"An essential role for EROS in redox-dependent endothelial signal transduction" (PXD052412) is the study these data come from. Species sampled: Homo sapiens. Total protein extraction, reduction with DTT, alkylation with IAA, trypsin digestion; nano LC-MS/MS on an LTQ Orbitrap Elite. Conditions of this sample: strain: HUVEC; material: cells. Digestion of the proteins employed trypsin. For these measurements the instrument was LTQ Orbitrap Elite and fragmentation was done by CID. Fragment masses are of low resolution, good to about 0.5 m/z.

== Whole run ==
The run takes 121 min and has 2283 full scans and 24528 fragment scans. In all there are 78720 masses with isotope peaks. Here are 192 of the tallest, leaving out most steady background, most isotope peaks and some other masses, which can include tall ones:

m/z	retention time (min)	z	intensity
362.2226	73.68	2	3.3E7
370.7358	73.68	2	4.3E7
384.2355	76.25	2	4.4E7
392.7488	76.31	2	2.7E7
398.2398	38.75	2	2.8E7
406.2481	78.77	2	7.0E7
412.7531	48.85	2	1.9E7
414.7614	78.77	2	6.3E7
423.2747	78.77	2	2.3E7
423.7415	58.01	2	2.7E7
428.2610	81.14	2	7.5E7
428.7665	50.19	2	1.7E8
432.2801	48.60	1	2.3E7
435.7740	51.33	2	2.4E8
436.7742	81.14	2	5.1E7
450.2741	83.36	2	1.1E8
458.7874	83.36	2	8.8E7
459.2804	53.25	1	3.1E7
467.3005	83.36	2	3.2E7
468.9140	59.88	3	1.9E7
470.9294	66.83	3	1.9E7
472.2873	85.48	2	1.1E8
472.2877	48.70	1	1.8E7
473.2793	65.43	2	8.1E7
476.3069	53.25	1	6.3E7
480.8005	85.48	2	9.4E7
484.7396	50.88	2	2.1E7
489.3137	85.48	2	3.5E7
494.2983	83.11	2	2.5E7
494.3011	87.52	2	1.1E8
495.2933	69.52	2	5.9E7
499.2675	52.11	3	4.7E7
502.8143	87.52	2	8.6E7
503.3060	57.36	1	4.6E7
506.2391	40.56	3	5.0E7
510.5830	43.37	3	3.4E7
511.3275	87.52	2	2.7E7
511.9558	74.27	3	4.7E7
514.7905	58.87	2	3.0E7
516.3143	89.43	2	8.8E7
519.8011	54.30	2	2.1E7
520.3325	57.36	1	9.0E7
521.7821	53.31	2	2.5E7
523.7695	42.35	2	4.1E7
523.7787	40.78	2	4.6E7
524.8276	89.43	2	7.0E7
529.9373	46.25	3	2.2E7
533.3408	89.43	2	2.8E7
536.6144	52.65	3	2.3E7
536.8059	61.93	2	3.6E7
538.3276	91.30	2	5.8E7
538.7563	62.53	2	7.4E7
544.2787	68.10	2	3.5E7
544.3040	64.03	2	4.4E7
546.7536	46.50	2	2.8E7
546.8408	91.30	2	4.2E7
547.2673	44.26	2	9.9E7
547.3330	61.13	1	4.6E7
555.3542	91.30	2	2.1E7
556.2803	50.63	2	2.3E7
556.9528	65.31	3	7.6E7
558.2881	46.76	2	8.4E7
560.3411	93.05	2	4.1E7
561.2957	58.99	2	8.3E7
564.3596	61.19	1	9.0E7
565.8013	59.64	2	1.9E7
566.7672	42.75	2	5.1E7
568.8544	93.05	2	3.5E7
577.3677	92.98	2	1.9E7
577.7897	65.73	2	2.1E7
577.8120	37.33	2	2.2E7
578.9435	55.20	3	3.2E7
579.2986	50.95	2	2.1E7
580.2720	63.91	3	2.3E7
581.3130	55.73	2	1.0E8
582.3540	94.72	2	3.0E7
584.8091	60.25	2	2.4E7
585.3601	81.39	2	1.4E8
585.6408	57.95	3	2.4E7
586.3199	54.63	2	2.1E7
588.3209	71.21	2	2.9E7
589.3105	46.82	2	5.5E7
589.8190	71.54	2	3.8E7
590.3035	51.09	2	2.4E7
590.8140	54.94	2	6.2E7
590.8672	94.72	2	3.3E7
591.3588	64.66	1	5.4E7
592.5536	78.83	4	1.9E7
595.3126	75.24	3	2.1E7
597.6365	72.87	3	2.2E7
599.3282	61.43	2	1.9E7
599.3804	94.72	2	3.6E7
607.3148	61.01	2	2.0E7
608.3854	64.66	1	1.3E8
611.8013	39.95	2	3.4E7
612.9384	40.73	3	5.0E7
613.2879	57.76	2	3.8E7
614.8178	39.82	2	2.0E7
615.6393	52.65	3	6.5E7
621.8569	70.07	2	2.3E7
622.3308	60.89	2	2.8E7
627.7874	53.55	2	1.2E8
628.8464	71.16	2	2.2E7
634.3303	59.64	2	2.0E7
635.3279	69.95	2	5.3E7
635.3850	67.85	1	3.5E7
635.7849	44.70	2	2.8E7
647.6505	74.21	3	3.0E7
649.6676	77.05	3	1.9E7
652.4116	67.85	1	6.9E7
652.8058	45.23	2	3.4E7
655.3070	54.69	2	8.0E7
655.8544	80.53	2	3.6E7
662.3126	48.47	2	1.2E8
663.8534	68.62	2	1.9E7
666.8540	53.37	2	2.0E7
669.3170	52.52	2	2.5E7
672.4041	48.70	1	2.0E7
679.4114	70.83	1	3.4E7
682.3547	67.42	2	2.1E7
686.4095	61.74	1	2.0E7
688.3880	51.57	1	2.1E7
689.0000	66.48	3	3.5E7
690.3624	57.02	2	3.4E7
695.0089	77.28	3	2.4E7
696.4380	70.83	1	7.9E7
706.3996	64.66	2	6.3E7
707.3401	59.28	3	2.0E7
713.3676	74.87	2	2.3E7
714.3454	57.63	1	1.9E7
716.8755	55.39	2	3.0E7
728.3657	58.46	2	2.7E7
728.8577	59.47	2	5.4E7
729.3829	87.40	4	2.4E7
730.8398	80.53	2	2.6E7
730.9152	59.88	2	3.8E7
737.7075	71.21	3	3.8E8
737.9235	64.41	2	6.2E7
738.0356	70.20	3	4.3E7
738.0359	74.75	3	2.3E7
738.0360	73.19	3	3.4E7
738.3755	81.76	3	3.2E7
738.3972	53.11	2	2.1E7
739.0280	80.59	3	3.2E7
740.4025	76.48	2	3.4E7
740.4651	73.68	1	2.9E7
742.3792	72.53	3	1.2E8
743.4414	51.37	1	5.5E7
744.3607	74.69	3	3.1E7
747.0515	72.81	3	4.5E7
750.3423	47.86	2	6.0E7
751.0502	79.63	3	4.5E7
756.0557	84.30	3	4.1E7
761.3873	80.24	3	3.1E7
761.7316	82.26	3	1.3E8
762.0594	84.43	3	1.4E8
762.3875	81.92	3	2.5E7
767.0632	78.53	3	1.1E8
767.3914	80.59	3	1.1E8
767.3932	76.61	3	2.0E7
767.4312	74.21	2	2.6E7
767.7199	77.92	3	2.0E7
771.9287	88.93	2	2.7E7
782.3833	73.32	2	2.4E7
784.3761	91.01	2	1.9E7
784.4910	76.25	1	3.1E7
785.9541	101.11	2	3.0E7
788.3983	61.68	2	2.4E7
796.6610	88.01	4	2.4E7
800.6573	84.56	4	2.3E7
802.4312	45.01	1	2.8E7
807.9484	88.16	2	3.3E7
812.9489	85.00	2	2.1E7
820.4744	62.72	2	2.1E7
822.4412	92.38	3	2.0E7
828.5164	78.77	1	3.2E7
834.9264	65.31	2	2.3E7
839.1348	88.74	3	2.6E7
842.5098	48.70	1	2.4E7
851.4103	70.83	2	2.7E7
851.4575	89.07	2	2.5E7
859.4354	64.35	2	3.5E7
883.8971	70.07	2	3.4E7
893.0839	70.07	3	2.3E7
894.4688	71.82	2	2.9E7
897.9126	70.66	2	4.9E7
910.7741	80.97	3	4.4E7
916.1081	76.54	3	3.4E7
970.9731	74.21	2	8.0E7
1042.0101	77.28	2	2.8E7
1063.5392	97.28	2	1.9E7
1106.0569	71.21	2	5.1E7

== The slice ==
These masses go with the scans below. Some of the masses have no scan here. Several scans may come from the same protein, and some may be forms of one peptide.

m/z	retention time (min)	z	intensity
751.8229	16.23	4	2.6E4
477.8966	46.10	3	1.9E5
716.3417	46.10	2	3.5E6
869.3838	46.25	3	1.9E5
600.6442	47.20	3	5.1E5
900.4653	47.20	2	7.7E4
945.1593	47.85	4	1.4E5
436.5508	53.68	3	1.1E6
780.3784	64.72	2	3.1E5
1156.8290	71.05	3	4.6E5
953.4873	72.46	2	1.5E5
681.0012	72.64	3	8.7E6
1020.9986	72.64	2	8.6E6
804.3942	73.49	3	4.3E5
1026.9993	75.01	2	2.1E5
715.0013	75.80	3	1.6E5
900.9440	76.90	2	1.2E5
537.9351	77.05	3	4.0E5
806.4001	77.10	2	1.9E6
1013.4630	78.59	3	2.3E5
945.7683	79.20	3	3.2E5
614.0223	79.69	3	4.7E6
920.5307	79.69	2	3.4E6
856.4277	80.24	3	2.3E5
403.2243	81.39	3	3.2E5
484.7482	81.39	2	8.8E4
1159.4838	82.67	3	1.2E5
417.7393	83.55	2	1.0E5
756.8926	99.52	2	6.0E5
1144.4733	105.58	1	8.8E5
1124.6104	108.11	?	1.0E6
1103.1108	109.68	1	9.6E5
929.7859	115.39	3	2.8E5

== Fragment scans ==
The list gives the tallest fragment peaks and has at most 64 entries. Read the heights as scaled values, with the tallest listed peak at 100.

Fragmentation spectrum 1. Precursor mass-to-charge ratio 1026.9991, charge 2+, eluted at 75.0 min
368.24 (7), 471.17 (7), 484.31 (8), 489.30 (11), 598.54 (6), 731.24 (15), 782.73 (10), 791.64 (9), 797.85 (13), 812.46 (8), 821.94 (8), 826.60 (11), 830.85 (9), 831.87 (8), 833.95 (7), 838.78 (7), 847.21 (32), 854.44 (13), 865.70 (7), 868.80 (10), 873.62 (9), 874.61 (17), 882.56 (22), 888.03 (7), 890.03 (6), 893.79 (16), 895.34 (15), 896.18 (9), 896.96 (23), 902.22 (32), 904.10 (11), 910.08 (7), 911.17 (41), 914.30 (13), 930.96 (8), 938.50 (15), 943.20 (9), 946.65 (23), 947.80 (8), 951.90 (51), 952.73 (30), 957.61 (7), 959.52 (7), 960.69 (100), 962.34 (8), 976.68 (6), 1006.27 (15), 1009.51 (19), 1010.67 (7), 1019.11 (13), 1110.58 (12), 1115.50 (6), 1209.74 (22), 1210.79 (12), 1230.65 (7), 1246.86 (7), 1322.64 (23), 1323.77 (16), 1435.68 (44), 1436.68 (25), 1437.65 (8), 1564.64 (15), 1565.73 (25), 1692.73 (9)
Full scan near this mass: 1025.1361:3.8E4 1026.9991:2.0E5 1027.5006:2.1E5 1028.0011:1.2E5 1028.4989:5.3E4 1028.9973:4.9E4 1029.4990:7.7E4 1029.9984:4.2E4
Fragment ions: 489.30 = y5, 731.24 = y7, 896.96 = y17^2, 1110.58 = b10, 1209.74 = b11, 1322.64 = b12, 1435.68 = b13, 1564.64 = b14, 1692.73 = b15, 847.21 = b15^2, 882.56 = b16^2, 911.17 = b17^2, 960.69 = b18^2, 471.17 = y5-H2O, 830.85 = y16-H2O^2, 888.03 = y17-H2O^2, 1210.79 = b11 13C, 1323.77 = b12 13C, 1436.68 = b13 13C
Leading candidate: FLNEHPGGEEVLLEQAGVD [99%]

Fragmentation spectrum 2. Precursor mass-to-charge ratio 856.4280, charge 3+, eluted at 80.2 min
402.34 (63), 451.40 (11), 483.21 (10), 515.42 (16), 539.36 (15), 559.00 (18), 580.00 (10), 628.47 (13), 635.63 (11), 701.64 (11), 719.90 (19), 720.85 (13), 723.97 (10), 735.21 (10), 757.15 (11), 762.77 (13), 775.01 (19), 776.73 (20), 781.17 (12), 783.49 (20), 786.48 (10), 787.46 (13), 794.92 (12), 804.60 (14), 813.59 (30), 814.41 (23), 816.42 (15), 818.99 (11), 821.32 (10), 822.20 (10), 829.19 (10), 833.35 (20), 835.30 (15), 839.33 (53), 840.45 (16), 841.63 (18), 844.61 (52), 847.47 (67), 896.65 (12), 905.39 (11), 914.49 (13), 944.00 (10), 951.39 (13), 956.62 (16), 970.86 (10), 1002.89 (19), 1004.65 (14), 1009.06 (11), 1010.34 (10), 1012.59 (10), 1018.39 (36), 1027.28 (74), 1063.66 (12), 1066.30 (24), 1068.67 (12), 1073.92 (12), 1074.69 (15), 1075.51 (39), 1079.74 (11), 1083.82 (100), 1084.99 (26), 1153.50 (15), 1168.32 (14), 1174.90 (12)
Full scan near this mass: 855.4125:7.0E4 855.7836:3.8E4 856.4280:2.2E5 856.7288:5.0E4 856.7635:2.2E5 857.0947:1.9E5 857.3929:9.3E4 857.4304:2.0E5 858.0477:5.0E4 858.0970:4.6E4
Fragment ions: 1004.65 = y18^2, 1153.50 = b23^2
Leading candidate: ALGSAGCSQLLAALTAYKQDDDLDK [80%] or NGPGFHNDIDSNSTIQEILIPASK [5%] or another sequence or form [15%]

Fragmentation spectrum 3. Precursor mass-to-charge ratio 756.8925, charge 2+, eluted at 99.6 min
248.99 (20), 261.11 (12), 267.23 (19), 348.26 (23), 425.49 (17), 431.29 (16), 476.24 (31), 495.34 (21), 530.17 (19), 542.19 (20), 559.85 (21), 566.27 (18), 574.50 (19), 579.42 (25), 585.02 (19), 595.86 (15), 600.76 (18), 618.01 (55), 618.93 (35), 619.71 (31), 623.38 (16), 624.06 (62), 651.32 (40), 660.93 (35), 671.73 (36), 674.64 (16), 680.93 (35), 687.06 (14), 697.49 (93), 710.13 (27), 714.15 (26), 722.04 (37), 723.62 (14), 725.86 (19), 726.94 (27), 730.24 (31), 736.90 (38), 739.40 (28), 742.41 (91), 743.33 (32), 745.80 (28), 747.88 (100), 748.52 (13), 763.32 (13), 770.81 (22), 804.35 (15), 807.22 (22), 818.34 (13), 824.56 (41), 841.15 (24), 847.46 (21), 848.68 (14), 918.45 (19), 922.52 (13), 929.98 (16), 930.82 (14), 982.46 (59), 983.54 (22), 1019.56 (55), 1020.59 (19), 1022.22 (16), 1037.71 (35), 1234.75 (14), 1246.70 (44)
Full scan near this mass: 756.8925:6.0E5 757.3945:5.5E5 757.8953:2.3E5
Fragment ions: 267.23 = y2, 495.34 = y4, 566.27 = y5, 1037.71 = y9, 261.11 = b2, 348.26 = b3, 476.24 = b4, 1246.70 = b11, 922.52 = y8-H2O, 1234.75 = y11-H2O, 747.88 = parent-H2O^2
Leading candidate: FLSQPFQVAEVFT [99%]

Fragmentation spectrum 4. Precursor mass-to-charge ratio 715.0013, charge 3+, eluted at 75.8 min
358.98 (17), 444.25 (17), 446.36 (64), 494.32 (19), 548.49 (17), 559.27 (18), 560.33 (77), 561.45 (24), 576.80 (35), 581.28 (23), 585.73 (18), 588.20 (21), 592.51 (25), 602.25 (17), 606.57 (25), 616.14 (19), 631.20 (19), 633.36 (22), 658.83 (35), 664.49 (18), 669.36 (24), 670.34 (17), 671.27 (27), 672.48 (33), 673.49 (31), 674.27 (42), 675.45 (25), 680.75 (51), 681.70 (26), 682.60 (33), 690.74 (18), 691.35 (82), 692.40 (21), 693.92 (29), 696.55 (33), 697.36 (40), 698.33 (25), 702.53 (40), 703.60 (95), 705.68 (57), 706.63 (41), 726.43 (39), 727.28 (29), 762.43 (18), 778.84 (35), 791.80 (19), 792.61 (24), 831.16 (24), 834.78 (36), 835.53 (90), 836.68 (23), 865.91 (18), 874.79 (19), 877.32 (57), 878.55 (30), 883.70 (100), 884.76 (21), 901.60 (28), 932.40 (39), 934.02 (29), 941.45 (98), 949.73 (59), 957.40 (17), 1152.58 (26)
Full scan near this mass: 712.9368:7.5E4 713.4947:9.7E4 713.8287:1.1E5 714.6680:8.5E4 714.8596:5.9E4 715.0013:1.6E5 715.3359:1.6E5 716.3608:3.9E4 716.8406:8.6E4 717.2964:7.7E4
Fragment ions: 446.36 = y4, 560.33 = y5, 691.35 = y6, 877.32 = y8, 932.40 = b9, 548.49 = b10^2, 1152.58 = b11, 576.80 = b11^2, 633.36 = b12^2, 726.43 = b14^2, 791.80 = b15^2, 631.20 = b6-NH3, 690.74 = y13^2 or b13^2, 762.43 = y7 or b7, 561.45 = y5 13C, 692.40 = y6 13C
Leading candidate: ETFGVNNAVYGIDAMNPSSR isolated at M+1 [90%]

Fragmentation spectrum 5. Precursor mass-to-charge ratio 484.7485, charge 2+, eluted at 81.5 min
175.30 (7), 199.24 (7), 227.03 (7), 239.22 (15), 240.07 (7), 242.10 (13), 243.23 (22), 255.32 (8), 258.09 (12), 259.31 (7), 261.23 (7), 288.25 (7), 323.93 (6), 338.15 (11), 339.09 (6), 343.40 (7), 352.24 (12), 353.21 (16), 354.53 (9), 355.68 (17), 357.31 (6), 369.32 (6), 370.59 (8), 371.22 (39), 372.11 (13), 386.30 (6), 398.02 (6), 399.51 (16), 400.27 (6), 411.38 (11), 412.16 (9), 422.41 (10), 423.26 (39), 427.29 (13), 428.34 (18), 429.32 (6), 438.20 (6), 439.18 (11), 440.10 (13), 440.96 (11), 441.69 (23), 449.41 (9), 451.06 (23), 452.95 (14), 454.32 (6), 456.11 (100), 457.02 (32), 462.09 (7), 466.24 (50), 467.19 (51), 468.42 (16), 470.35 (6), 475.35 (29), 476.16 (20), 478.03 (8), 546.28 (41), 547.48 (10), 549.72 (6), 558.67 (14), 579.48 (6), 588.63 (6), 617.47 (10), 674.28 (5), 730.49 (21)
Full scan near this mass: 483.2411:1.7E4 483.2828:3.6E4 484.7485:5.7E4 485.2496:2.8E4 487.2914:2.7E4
Fragment ions: 239.22 = y2, 352.24 = y3, 423.26 = y4, 261.23 = b2, 546.28 = b5, 617.47 = b6, 730.49 = b7, 243.23 = b2-H2O, 547.48 = b5 13C
Leading candidate: FLPGMAIGY [90%]

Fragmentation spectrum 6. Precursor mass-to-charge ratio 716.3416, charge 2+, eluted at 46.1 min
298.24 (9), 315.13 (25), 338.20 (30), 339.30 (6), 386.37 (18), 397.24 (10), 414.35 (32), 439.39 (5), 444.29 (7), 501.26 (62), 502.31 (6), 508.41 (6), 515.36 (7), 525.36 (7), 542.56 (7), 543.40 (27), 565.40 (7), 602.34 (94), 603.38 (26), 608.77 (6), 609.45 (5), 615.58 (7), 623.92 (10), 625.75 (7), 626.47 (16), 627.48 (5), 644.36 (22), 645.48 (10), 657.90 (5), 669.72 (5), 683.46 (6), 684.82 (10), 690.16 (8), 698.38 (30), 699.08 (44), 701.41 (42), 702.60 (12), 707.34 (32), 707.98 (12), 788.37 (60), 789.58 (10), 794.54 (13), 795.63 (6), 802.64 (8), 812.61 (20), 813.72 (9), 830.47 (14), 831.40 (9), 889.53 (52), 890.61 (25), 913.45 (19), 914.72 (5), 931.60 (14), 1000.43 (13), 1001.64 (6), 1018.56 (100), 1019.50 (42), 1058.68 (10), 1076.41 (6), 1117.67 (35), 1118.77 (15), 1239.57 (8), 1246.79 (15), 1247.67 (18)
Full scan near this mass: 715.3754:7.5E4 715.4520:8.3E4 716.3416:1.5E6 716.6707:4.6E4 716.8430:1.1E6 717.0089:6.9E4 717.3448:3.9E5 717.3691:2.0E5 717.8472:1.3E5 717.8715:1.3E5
Fragment ions: 338.20 = y2, 501.26 = y3, 602.34 = y4, 701.41 = y5, 788.37 = y6, 889.53 = y7, 1018.56 = y8, 1117.67 = y9, 1246.79 = y10, 623.92 = y10^2, 315.13 = b3, 414.35 = b4, 543.40 = b5, 644.36 = b6, 830.47 = b8, 931.60 = b9, 683.46 = y5-H2O, 298.24 = b3-NH3, 397.24 = b4-NH3, 525.36 = b5-H2O, 626.47 = b6-H2O, 913.45 = b9-H2O, 1076.41 = b10-H2O, 1239.57 = b11-H2O, 386.37 = a4, 515.36 = a5, 707.34 = parent-H2O^2, 502.31 = y3 13C, 603.38 = y4 13C, 627.48 = b6-H2O 13C, 645.48 = b6 13C, 702.60 = y5 13C, 831.40 = b8 13C, 890.61 = y7 13C, 1019.50 = y8 13C, 1118.77 = y9 13C
Leading candidate: GQEVETSVTYYR [99%]

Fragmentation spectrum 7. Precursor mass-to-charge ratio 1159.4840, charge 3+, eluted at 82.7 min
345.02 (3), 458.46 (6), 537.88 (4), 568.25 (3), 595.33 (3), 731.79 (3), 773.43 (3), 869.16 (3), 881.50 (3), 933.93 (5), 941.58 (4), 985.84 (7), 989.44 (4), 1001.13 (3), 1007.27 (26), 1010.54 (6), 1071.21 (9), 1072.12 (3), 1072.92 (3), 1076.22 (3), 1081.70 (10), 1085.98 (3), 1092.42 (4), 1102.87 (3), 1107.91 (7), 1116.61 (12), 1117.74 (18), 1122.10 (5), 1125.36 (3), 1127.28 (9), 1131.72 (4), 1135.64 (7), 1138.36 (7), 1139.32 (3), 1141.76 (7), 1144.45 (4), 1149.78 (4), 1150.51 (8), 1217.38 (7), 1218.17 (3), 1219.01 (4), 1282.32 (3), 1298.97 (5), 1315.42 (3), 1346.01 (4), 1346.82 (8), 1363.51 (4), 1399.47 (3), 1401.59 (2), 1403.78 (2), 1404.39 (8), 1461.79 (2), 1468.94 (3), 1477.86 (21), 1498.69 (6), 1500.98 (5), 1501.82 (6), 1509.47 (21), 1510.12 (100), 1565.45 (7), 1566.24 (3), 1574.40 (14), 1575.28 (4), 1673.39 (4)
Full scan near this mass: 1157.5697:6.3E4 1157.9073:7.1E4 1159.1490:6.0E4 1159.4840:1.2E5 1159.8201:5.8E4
Fragment ions: 595.33 = y5, 881.50 = y8, 1010.54 = y9, 1081.70 = y10, 869.16 = y15^2, 1007.27 = y17^2, 1135.64 = y19^2, 1217.38 = y20^2, 1403.78 = y23^2, 1509.47 = y25^2, 1574.40 = y26^2, 458.46 = b5, 1498.69 = b26^2
Leading candidate: LSGAEPDDEEYQEFEEM(+15.99)LEHAESAQDFASR isolated at M+1 [30%] or LSGAEPDDEEYQ(+0.98)EFEEM(+15.99)LEHAESAQDFASR [20%] or another sequence or form [50%]

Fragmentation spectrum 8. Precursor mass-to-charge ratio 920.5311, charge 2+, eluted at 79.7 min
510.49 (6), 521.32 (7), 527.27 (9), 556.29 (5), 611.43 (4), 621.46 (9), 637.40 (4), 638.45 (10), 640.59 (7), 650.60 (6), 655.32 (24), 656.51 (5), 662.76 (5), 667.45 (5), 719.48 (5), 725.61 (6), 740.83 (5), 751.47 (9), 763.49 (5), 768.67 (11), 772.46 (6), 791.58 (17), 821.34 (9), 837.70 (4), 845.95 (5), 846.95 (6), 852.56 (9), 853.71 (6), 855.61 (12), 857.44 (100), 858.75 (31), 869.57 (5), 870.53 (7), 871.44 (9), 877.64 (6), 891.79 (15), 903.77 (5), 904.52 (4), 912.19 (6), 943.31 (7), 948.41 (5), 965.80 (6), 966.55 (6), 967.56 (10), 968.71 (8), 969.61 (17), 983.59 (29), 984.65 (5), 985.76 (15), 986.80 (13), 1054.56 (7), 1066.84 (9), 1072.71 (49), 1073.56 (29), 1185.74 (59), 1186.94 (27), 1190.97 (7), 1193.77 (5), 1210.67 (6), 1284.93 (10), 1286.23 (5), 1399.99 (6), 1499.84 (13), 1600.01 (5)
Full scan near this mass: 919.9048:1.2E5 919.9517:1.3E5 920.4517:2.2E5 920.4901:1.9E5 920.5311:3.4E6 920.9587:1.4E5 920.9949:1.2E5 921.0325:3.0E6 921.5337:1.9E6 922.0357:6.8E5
Fragment ions: 857.44 = y8, 985.76 = y9, 1072.71 = y10, 1185.74 = y11, 1284.93 = y12, 1499.84 = y14, 556.29 = b5, 655.32 = b6, 768.67 = b7, 855.61 = b8, 983.59 = b9, 1193.77 = b11, 967.56 = y9-H2O, 1054.56 = y10-H2O, 637.40 = b6-H2O, 638.45 = b6-NH3, 751.47 = b7-NH3, 837.70 = b8-H2O, 965.80 = b9-H2O, 966.55 = b9-NH3, 656.51 = b6 13C, 984.65 = b9 13C, 1073.56 = y10 13C, 1186.94 = y11 13C
Leading candidate: LQVTNVLSQPLTQATVK [90%]

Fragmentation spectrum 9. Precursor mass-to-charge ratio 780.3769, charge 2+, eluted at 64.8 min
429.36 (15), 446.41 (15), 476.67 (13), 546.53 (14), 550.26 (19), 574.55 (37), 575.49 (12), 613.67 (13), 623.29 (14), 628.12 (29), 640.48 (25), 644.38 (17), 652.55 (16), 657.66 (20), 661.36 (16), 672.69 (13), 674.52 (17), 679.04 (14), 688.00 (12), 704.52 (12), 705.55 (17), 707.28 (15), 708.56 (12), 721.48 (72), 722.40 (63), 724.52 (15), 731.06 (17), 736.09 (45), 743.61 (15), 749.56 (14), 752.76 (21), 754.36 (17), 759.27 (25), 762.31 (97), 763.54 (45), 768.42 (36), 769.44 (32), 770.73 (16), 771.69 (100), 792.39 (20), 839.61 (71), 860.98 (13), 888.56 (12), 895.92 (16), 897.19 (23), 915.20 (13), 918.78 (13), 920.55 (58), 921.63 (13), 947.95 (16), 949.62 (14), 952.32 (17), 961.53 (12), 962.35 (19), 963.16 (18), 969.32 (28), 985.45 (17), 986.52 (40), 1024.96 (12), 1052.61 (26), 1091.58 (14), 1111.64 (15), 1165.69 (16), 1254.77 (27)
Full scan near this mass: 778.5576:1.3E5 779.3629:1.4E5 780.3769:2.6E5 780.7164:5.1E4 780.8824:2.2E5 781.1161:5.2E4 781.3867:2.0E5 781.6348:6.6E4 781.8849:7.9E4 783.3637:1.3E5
Fragment ions: 640.48 = y6, 768.42 = y7, 839.61 = y8, 986.52 = y9, 574.55 = b5, 721.48 = b6, 920.55 = b8, 1091.58 = b10, 1254.77 = b11, 736.09 = b13^2, 623.29 = y6-NH3, 704.52 = b6-NH3, 949.62 = a9, 546.53 = a5 or b10^2, 771.69 = parent-H2O^2, 575.49 = b5 13C, 921.63 = b8 13C
Leading candidate: KFNALFAQGNYSEA [99%]

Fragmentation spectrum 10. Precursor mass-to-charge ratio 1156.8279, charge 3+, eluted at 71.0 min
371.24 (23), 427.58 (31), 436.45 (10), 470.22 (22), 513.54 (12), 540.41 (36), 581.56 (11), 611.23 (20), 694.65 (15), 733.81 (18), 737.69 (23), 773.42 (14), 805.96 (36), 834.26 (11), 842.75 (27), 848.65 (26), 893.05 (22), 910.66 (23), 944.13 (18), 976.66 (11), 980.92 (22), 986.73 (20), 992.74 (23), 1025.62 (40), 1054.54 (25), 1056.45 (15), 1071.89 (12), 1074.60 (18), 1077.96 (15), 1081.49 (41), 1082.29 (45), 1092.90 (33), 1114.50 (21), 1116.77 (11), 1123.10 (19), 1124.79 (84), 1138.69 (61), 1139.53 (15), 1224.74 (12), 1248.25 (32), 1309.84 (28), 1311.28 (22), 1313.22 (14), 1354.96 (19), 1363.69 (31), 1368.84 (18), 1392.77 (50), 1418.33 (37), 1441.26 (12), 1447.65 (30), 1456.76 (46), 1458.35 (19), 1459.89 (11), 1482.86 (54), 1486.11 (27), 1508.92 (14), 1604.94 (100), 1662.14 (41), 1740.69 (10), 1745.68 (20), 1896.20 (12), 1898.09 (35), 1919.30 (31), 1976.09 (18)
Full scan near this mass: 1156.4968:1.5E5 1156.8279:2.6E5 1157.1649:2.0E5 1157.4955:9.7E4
Fragment ions: 1074.60 = y19^2, 1138.69 = y20^2, 1313.22 = y23^2, 1363.69 = y24^2, 1456.76 = y25^2, 1311.28 = b23^2, 1368.84 = b24^2, 1418.33 = b25^2, 1482.86 = b26^2, 1604.94 = b28^2, 1662.14 = b29^2, 1447.65 = y25-H2O^2, 1081.49 = b19-H2O^2
Leading candidate: DNLTLWTSDM(+15.99)QGDGEEQN(+0.98)KEALQDVEDENQ [60%] or DNLTLWTSDM(+15.99)QGDGEEQ(+0.98)NKEALQDVEDENQ [20%] or another sequence or form [20%]

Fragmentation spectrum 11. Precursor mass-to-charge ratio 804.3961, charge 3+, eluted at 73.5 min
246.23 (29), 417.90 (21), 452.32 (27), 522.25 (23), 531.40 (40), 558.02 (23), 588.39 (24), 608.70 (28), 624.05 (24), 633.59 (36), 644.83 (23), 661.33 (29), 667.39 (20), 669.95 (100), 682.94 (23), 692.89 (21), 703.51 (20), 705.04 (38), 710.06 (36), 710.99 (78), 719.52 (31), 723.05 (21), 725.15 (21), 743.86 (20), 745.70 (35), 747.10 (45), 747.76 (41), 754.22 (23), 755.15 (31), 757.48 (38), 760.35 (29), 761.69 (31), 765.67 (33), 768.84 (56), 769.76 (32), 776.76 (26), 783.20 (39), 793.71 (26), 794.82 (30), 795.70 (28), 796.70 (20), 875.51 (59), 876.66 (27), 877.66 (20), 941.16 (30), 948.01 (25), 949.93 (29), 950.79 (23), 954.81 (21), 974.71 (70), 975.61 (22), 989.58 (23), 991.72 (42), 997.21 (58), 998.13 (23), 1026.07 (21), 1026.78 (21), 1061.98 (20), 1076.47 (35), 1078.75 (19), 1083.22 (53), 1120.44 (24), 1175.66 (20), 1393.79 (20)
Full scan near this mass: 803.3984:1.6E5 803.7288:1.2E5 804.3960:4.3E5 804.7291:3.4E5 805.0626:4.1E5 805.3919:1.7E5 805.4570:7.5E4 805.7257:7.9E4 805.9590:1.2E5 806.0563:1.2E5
Fragment ions: 246.23 = y2, 531.40 = y5, 875.51 = y8, 974.71 = y9, 667.39 = y12^2, 710.99 = y13^2, 1120.44 = y21^2, 991.72 = b10, 1078.75 = b11, 669.95 = b13^2, 719.52 = b14^2, 768.84 = b15^2, 941.16 = b18^2, 1026.07 = b20^2, 975.61 = y9 13C
Leading candidate: N(+0.98)GNHVANSPVSIM(+15.99)VVQSEIGDAR [50%] or NGNHVAN(+0.98)SPVSIM(+15.99)VVQSEIGDAR [35%] or NGN(+0.98)HVANSPVSIM(+15.99)VVQSEIGDAR [10%]

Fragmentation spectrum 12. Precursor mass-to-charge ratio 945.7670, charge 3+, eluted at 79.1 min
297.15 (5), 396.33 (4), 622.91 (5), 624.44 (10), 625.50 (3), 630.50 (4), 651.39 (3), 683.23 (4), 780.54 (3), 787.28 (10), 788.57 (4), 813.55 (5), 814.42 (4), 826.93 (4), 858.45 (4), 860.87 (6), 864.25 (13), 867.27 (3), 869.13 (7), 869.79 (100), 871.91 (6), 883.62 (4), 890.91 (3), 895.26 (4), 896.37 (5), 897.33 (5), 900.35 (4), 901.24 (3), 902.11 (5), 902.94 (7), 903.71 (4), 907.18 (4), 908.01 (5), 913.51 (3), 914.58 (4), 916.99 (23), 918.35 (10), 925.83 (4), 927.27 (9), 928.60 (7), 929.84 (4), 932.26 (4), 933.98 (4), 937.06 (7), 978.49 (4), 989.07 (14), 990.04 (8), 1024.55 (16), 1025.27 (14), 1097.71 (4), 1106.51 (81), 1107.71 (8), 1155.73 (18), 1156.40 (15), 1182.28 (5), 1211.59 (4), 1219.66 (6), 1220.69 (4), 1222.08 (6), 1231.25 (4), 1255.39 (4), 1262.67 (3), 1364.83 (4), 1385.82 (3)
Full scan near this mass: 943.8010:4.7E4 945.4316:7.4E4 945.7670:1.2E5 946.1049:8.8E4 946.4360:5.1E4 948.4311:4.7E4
Fragment ions: 978.49 = y8, 869.13 = y15^2, 1025.27 = y19^2, 1106.51 = y20^2, 1155.73 = y21^2, 869.79 = y24^3, 624.44 = b6, 787.28 = b7, 858.45 = b8, 927.27 = b9-H2O, 989.07 = b19-H2O^2, 625.50 = b6 13C
Leading candidate: LDPAQVYASGPN(+0.98)AWDTAVHDASEEYK [40%] or LDPAQVYASGPNAWDTAVHDASEEYK isolated at M+1 [40%] or another sequence or form [20%]

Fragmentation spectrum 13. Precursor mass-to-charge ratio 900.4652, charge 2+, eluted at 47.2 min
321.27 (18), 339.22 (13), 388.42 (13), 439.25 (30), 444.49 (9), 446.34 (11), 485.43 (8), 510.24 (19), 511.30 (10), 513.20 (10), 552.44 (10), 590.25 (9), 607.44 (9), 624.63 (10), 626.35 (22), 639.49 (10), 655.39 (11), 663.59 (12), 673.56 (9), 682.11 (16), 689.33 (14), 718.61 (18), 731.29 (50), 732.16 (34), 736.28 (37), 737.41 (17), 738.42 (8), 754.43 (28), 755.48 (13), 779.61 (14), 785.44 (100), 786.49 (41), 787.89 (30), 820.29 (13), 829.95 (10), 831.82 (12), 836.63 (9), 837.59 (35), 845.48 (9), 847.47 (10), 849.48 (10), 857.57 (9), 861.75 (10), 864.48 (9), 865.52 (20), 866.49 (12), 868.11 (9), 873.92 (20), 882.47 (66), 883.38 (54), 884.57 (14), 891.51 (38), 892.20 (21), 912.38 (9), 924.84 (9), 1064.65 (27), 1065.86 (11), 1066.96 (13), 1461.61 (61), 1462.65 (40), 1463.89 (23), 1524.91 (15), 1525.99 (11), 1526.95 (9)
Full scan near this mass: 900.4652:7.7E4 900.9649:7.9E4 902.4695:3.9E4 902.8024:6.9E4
Fragment ions: 439.25 = y3, 552.44 = y4, 639.49 = y5, 736.28 = y6, 864.48 = y7, 1461.61 = y13, 731.29 = y13^2, 787.89 = y14^2, 836.63 = y15^2, 339.22 = b3, 607.44 = b6, 1064.65 = b10, 1524.91 = b14, 847.47 = y7-NH3, 321.27 = b3-H2O, 590.25 = b6-NH3, 891.51 = parent-H2O^2, 737.41 = y6 13C, 1462.65 = y13 13C, 1525.99 = b14 13C
Leading candidate: KPLPGNAEEQPSLYEK [99%]

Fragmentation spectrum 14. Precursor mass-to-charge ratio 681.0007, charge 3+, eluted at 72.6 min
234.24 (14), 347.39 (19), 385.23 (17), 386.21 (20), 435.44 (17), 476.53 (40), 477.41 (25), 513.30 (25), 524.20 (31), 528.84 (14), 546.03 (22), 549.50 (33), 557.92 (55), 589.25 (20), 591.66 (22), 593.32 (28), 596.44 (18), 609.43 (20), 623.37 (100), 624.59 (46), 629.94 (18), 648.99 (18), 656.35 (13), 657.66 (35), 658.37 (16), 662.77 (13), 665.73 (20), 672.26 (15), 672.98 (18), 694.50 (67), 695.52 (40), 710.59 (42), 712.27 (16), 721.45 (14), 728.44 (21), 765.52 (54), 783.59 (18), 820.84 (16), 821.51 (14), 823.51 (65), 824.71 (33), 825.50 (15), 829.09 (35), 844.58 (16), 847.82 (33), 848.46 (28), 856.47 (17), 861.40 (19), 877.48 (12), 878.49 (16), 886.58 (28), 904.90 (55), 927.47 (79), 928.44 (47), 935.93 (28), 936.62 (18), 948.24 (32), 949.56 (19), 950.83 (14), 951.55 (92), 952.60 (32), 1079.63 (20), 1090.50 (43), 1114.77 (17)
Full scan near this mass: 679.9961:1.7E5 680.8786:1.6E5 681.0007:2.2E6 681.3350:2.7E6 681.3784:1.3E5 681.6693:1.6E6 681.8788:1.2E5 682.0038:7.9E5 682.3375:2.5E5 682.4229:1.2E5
Fragment ions: 234.24 = y2, 347.39 = y3, 623.37 = y5, 694.50 = y6, 823.51 = y7, 951.55 = y8, 557.92 = y9^2, 593.32 = y10^2, 657.66 = y11^2, 721.45 = y12^2, 829.09 = y14^2, 886.58 = y15^2, 935.93 = y16^2, 385.23 = b4, 513.30 = b5, 728.44 = b7, 856.47 = b8, 927.47 = b9, 1090.50 = b10, 546.03 = b10^2, 783.59 = b14^2, 847.82 = b15^2, 904.90 = b16^2, 948.24 = b17^2, 877.48 = y15-H2O^2, 476.53 = y4 or y8^2, 695.52 = y6 13C, 824.71 = y7 13C, 928.44 = b9 13C, 952.60 = y8 13C
Leading candidate: GIVDQSQQAYQEAFEISK [99%]

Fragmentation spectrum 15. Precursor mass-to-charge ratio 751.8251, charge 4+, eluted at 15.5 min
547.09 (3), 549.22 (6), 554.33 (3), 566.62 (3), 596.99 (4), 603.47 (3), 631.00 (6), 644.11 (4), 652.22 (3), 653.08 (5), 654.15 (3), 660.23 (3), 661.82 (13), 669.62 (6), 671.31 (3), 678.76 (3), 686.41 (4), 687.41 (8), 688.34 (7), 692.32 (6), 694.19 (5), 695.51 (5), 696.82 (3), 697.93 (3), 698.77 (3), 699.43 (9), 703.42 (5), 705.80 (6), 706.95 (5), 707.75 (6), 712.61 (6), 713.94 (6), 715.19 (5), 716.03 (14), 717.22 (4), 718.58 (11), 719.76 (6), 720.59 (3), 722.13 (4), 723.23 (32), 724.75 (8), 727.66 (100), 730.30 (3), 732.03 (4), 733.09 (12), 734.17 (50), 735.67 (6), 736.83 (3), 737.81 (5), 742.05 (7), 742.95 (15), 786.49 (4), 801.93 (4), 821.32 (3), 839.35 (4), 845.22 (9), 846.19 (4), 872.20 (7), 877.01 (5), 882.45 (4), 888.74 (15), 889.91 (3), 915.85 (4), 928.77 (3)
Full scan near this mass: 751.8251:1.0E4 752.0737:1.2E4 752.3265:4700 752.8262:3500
Fragment ions: no assignments
Leading candidate: no confident match

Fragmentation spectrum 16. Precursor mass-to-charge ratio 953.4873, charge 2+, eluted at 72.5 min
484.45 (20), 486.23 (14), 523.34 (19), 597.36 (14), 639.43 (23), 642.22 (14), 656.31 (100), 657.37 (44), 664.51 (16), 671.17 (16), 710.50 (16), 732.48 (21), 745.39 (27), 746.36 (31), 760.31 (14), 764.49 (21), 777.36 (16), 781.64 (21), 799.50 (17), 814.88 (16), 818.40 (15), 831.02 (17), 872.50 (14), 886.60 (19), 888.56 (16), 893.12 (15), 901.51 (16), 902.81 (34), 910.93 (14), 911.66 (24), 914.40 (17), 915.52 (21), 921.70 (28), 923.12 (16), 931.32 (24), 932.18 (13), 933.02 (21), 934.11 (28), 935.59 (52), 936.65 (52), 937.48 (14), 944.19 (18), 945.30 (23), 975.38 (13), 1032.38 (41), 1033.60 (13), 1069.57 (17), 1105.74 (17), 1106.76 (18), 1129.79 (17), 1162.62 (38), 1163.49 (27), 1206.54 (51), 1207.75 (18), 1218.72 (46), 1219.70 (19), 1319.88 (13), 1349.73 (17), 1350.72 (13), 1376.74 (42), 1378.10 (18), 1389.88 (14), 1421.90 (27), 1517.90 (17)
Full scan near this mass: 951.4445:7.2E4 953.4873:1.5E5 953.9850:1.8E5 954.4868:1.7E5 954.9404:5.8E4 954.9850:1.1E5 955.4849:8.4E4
Fragment ions: 664.51 = y6, 777.36 = y7, 1105.74 = y10, 1206.54 = y11, 1319.88 = y12, 1376.74 = y13, 915.52 = b9, 1129.79 = b11, 760.31 = y7-NH3
Leading candidate: ISTEVGITNVDLSTVDKD [70%] or another sequence or form [30%]

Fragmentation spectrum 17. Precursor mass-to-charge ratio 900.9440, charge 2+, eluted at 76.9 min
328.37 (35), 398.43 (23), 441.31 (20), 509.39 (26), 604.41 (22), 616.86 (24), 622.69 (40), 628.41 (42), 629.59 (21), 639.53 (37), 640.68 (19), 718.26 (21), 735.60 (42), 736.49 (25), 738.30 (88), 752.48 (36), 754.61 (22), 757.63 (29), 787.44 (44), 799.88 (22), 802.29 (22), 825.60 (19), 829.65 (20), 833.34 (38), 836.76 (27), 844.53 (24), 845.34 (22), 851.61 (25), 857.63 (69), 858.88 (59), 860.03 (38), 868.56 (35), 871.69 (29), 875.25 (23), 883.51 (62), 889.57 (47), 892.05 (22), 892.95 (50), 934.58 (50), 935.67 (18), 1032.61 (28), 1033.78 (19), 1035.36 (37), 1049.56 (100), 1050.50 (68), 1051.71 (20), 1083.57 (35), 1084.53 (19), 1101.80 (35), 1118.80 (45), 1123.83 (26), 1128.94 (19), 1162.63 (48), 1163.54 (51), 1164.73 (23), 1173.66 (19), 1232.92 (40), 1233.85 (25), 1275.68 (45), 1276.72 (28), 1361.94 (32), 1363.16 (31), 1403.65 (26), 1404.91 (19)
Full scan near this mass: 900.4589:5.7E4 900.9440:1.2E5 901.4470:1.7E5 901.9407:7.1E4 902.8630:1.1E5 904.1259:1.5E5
Fragment ions: 604.41 = y5, 833.34 = y8, 934.58 = y9, 1049.56 = y10, 1162.63 = y11, 1275.68 = y12, 1403.65 = y13, 844.53 = y16^2, 398.43 = b4, 639.53 = b6, 752.48 = b7, 1083.57 = b10, 509.39 = b5-NH3, 735.60 = b7-NH3, 892.05 = parent-H2O^2, 640.68 = b6 13C, 736.49 = b7-NH3 13C, 935.67 = y9 13C, 1050.50 = y10 13C, 1084.53 = b10 13C, 1276.72 = y12 13C
Leading candidate: LANVQLLDTDGGFVHSD [99%]

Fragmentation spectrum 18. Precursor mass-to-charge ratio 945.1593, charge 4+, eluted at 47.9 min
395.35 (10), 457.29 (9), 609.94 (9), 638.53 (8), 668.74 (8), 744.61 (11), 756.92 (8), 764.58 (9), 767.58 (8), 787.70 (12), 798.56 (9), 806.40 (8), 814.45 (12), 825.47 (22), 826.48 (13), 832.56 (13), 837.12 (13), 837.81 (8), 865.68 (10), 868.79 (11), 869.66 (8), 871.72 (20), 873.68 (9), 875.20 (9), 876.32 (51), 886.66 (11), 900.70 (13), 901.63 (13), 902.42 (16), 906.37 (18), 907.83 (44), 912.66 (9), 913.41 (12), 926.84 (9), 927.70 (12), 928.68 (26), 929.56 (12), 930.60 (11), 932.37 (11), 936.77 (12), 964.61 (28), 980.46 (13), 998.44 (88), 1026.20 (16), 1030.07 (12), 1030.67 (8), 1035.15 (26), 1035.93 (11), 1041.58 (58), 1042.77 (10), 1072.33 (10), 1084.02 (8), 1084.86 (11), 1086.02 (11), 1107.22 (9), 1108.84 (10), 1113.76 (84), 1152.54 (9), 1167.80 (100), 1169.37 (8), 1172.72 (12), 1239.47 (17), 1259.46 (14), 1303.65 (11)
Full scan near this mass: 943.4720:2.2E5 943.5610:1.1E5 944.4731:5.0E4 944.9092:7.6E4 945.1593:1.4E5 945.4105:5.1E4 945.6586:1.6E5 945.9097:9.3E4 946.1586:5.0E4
Fragment ions: 609.94 = y11^2, 1030.07 = y18^2, 964.61 = y26^3, 998.44 = y27^3, 1041.58 = y28^3, 1303.65 = b11, 1167.80 = y31^3 or b31^3
Leading candidate: IYYSEETSSDQGNEDEEEPKEVSSSTELHSNEK isolated at M+1 [65%] or another sequence or form [35%]

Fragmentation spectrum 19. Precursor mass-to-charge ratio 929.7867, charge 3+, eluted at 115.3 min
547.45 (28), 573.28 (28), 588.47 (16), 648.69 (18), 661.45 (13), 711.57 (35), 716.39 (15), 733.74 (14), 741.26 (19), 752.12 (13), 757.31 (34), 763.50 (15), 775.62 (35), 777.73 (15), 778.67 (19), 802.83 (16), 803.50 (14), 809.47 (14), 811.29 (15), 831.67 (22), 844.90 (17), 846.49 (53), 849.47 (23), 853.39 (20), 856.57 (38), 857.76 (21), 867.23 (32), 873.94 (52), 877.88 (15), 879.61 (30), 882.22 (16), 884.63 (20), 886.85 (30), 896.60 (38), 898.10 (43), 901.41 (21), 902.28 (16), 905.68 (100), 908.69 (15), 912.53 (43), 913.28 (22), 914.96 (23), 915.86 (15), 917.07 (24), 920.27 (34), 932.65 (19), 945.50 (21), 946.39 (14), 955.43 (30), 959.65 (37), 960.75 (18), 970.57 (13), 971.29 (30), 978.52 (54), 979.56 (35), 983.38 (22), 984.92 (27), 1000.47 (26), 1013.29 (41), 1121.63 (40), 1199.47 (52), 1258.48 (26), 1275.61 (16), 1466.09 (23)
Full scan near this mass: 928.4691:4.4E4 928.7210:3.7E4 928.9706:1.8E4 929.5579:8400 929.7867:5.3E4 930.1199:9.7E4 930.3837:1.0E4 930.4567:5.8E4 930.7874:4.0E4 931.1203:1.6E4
Fragment ions: 547.45 = y5, 775.62 = y7, 846.49 = y8, 959.65 = y9, 757.31 = y13^2, 905.68 = y16^2, 955.43 = y17^2, 1199.47 = y21^2, 716.39 = b6, 879.61 = b7, 978.52 = b8, 1275.61 = b11, 914.96 = b15^2, 960.75 = y9 13C, 979.56 = b8 13C
Leading candidate: DQFPEVYVPTVFENYIADIEVDGK [90%]

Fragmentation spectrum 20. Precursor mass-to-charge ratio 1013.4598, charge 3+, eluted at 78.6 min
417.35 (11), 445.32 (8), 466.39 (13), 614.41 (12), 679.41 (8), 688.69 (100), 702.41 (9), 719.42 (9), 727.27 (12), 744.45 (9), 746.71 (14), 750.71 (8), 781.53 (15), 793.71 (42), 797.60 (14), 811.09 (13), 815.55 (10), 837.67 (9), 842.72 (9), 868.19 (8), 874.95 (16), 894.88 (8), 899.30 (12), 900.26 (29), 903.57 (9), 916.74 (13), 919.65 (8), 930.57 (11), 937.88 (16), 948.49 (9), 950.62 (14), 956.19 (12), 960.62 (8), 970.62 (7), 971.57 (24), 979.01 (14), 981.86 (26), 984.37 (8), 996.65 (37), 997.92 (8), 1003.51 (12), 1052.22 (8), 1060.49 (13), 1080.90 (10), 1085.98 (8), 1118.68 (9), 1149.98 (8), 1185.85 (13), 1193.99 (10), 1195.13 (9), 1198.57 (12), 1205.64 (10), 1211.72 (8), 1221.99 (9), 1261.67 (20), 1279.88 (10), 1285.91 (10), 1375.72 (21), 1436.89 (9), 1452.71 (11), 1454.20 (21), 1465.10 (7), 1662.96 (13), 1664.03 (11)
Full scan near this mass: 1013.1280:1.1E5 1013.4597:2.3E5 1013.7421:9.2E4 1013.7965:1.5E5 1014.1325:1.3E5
Fragment ions: 417.35 = y3, 719.42 = y6, 1375.72 = y12, 688.69 = y12^2, 793.71 = y14^2, 900.26 = y16^2, 981.86 = y17^2, 1285.91 = y22^2, 727.27 = b6, 702.41 = y6-NH3, 960.62 = y8-NH3
Leading candidate: LLNQEEGEYYN(+0.98)VPIPEGDEEGNMELR [30%] or LLN(+0.98)QEEGEYYNVPIPEGDEEGNMELR [20%] or LLNQEEGEYYNVPIPEGDEEGN(+0.98)MELR [10%] or LLNQEEGEYYNVPIPEGDEEGNMELR isolated at M+1 [10%] or another sequence or form [30%]

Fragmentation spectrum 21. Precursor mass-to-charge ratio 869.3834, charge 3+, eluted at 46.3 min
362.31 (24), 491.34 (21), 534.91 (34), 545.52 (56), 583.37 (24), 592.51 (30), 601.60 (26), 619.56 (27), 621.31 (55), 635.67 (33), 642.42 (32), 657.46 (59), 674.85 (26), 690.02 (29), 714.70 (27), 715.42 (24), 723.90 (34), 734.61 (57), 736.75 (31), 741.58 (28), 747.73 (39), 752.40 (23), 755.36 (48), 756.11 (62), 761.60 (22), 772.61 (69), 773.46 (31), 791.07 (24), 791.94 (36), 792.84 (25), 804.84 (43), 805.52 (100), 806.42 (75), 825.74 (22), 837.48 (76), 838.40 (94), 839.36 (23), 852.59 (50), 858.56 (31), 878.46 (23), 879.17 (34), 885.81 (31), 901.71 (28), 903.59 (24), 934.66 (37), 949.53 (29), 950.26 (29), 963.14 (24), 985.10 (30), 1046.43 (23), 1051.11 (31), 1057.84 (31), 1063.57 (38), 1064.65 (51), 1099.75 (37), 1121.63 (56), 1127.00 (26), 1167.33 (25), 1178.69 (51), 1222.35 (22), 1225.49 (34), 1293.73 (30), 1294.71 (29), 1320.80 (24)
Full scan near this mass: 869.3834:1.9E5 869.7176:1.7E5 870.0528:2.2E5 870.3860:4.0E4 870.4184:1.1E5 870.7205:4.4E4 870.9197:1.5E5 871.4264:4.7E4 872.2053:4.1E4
Fragment ions: 621.31 = y5, 734.61 = y6, 805.52 = y7, 934.66 = y8, 1063.57 = y9, 1178.69 = y10, 1293.73 = y11, 755.36 = y13^2, 804.84 = y14^2, 657.46 = b13^2, 772.61 = b15^2, 901.71 = b17^2, 1051.11 = b20^2, 1046.43 = y18^2 or y9-NH3, 1294.71 = y11 13C
Leading candidate: ASNGNARPETVTN(+0.98)DDEEALDEETK [80%] or ASN(+0.98)GNARPETVTNDDEEALDEETK [10%]

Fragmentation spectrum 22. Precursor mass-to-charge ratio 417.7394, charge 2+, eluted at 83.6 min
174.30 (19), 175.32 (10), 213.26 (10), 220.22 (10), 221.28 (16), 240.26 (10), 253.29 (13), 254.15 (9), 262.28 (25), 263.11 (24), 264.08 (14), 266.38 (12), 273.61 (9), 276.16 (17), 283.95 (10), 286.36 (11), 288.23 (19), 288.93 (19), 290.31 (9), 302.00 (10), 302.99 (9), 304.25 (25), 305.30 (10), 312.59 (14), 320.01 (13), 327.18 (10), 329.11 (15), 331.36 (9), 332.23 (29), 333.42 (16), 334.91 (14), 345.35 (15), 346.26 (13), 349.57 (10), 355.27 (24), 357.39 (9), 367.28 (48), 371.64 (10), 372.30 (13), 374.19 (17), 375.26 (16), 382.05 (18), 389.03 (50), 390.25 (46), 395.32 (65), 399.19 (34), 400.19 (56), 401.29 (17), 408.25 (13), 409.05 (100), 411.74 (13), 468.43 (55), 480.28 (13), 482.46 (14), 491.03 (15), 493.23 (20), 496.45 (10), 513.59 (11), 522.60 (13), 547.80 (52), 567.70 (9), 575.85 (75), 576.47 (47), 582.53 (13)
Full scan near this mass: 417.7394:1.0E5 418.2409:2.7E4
Fragment ions: 253.29 = y2, 367.28 = y3, 480.28 = y4, 355.27 = b4, 468.43 = b5, 582.53 = b6, 409.05 = parent-H2O^2
Leading candidate: LGLALNFS [90%]

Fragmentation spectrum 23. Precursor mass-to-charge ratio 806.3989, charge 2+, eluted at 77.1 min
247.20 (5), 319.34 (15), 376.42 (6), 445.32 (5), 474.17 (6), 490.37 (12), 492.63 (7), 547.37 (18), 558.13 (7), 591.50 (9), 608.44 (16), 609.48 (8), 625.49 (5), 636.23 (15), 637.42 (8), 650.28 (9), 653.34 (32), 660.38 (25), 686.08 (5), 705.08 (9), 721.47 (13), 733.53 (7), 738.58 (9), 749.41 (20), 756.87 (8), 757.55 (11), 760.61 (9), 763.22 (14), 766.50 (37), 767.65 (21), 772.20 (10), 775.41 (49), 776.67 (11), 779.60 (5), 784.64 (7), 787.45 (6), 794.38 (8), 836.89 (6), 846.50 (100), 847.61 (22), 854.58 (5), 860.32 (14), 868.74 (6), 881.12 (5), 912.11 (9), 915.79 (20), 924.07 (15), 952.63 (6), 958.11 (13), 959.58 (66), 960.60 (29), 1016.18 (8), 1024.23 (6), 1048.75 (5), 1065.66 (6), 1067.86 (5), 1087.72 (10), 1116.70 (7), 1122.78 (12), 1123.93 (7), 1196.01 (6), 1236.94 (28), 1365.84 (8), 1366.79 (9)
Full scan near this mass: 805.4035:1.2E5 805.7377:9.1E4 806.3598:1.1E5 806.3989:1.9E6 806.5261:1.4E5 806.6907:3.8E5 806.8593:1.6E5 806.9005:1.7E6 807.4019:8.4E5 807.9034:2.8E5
Against scan 19, the neutral mass is about 1175.56 Da lighter. Shared peaks include scan 19's y5, y7, y8, y9 and y13^2.
Fragment ions: 319.34 = y3, 547.37 = y5, 660.38 = y6, 775.41 = y7, 846.50 = y8, 959.58 = y9, 1122.78 = y10, 1236.94 = y11, 1365.84 = y12, 756.87 = y13^2, 247.20 = b2, 376.42 = b3, 490.37 = b4, 653.34 = b5, 766.50 = b6, 952.63 = b8, 1065.66 = b9, 636.23 = b5-NH3, 749.41 = b6-NH3, 1048.75 = b9-NH3, 625.49 = a5, 738.58 = a6, 637.42 = b5-NH3 13C, 767.65 = b6 13C, 847.61 = y8 13C, 960.60 = y9 13C, 1123.93 = y10 13C
Leading candidate: VFENYIADIEVDGK [99%]

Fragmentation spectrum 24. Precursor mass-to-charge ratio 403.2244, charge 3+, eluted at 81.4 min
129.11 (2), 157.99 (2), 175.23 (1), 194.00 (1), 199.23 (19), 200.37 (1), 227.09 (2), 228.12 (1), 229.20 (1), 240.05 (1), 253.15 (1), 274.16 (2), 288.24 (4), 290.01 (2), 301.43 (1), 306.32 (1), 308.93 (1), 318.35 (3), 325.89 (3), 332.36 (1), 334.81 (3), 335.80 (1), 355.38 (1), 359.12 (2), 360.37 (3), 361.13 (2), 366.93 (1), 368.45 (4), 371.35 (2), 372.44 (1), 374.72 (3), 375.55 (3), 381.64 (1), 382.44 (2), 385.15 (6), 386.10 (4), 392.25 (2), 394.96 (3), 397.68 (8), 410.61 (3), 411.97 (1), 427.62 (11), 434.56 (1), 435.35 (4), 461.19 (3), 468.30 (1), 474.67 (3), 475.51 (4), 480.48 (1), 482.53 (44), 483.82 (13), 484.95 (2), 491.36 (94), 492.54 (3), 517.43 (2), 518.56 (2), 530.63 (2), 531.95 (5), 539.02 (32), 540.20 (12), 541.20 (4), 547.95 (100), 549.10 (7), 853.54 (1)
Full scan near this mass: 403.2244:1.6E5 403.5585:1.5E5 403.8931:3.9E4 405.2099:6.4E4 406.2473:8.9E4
Fragment ions: no assignments
Leading candidate: no peptide assigned

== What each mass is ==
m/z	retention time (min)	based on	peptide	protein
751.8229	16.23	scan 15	unknown	-
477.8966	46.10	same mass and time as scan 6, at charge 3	GQEVETSVTYYR	CYB5B
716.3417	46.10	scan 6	GQEVETSVTYYR	CYB5B
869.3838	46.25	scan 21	ASNGNARPETVTN(+0.98)DDEEALDEETK (site uncertain)	RBM25
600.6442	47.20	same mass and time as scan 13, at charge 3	KPLPGNAEEQPSLYEK	TMEM35A
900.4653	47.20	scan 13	KPLPGNAEEQPSLYEK	TMEM35A
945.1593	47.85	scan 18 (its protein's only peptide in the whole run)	IYYSEETSSDQGNEDEEEPKEVSSSTELHSNEK isolated at M+1 (uncertain)	PLCG1, if the peptide is right (rests on one peptide)
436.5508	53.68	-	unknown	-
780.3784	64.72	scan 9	KFNALFAQGNYSEA	CLTC
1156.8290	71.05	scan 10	DNLTLWTSDM(+15.99)QGDGEEQN(+0.98)KEALQDVEDENQ (uncertain)	YWHAE, if the peptide is right
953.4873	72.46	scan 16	ISTEVGITNVDLSTVDKD (uncertain)	RPN2, if the peptide is right
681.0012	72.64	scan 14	GIVDQSQQAYQEAFEISK	YWHAZ
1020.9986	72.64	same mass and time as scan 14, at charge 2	GIVDQSQQAYQEAFEISK	YWHAZ
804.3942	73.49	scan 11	N(+0.98)GNHVANSPVSIM(+15.99)VVQSEIGDAR (site uncertain)	FLNB
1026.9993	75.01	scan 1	FLNEHPGGEEVLLEQAGVD	CYB5B
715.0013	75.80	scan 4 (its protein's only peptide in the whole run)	ETFGVNNAVYGIDAMNPSSR isolated at M+1	EIF3J (rests on one peptide)
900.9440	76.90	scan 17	LANVQLLDTDGGFVHSD	PAFAH1B2
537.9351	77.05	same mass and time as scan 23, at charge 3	VFENYIADIEVDGK	RHOC
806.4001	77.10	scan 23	VFENYIADIEVDGK	RHOC
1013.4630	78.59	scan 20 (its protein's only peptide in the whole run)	LLNQEEGEYYN(+0.98)VPIPEGDEEGNMELR (only a guess)	PRKCA, if the peptide is right (rests on one peptide)
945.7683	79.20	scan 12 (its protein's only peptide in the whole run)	LDPAQVYASGPN(+0.98)AWDTAVHDASEEYK (only a guess)	TMEM222, if the peptide is right (rests on one peptide)
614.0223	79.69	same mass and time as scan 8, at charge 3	LQVTNVLSQPLTQATVK	RPN2
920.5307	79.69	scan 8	LQVTNVLSQPLTQATVK	RPN2
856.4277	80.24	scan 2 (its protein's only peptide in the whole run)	ALGSAGCSQLLAALTAYKQDDDLDK (uncertain)	RTEL1, if the peptide is right (rests on one peptide)
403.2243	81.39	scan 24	unknown	-
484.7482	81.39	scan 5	FLPGMAIGY	SRM
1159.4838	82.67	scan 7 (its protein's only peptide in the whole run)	LSGAEPDDEEYQEFEEM(+15.99)LEHAESAQDFASR isolated at M+1 (only a guess)	VMP1, if the peptide is right (rests on one peptide)
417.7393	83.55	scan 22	LGLALNFS	YWHAZ (or a close relative)
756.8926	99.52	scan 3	FLSQPFQVAEVFT	ATP5F1B
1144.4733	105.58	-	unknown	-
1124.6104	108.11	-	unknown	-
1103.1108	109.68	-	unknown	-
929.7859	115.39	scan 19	DQFPEVYVPTVFENYIADIEVDGK	RHOC

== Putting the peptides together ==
- Scans 1 and 6: 2 peptides of Cytochrome b5 type B (CYB5B, O43169). These scans cover residues 17-28 and 55-73 of its 150 residues.
- Scans 14 and 22: 2 peptides of 14-3-3 protein zeta/delta (YWHAZ, P63104). These scans cover residues 140-157 and 168-175 of its 245 residues. 1 of the peptides could also come from a close relative.
- Scans 19 and 23: 2 peptides of Rho-related GTP-binding protein RhoC (RHOC, P08134). These scans cover residues 28-51 of its 193 residues.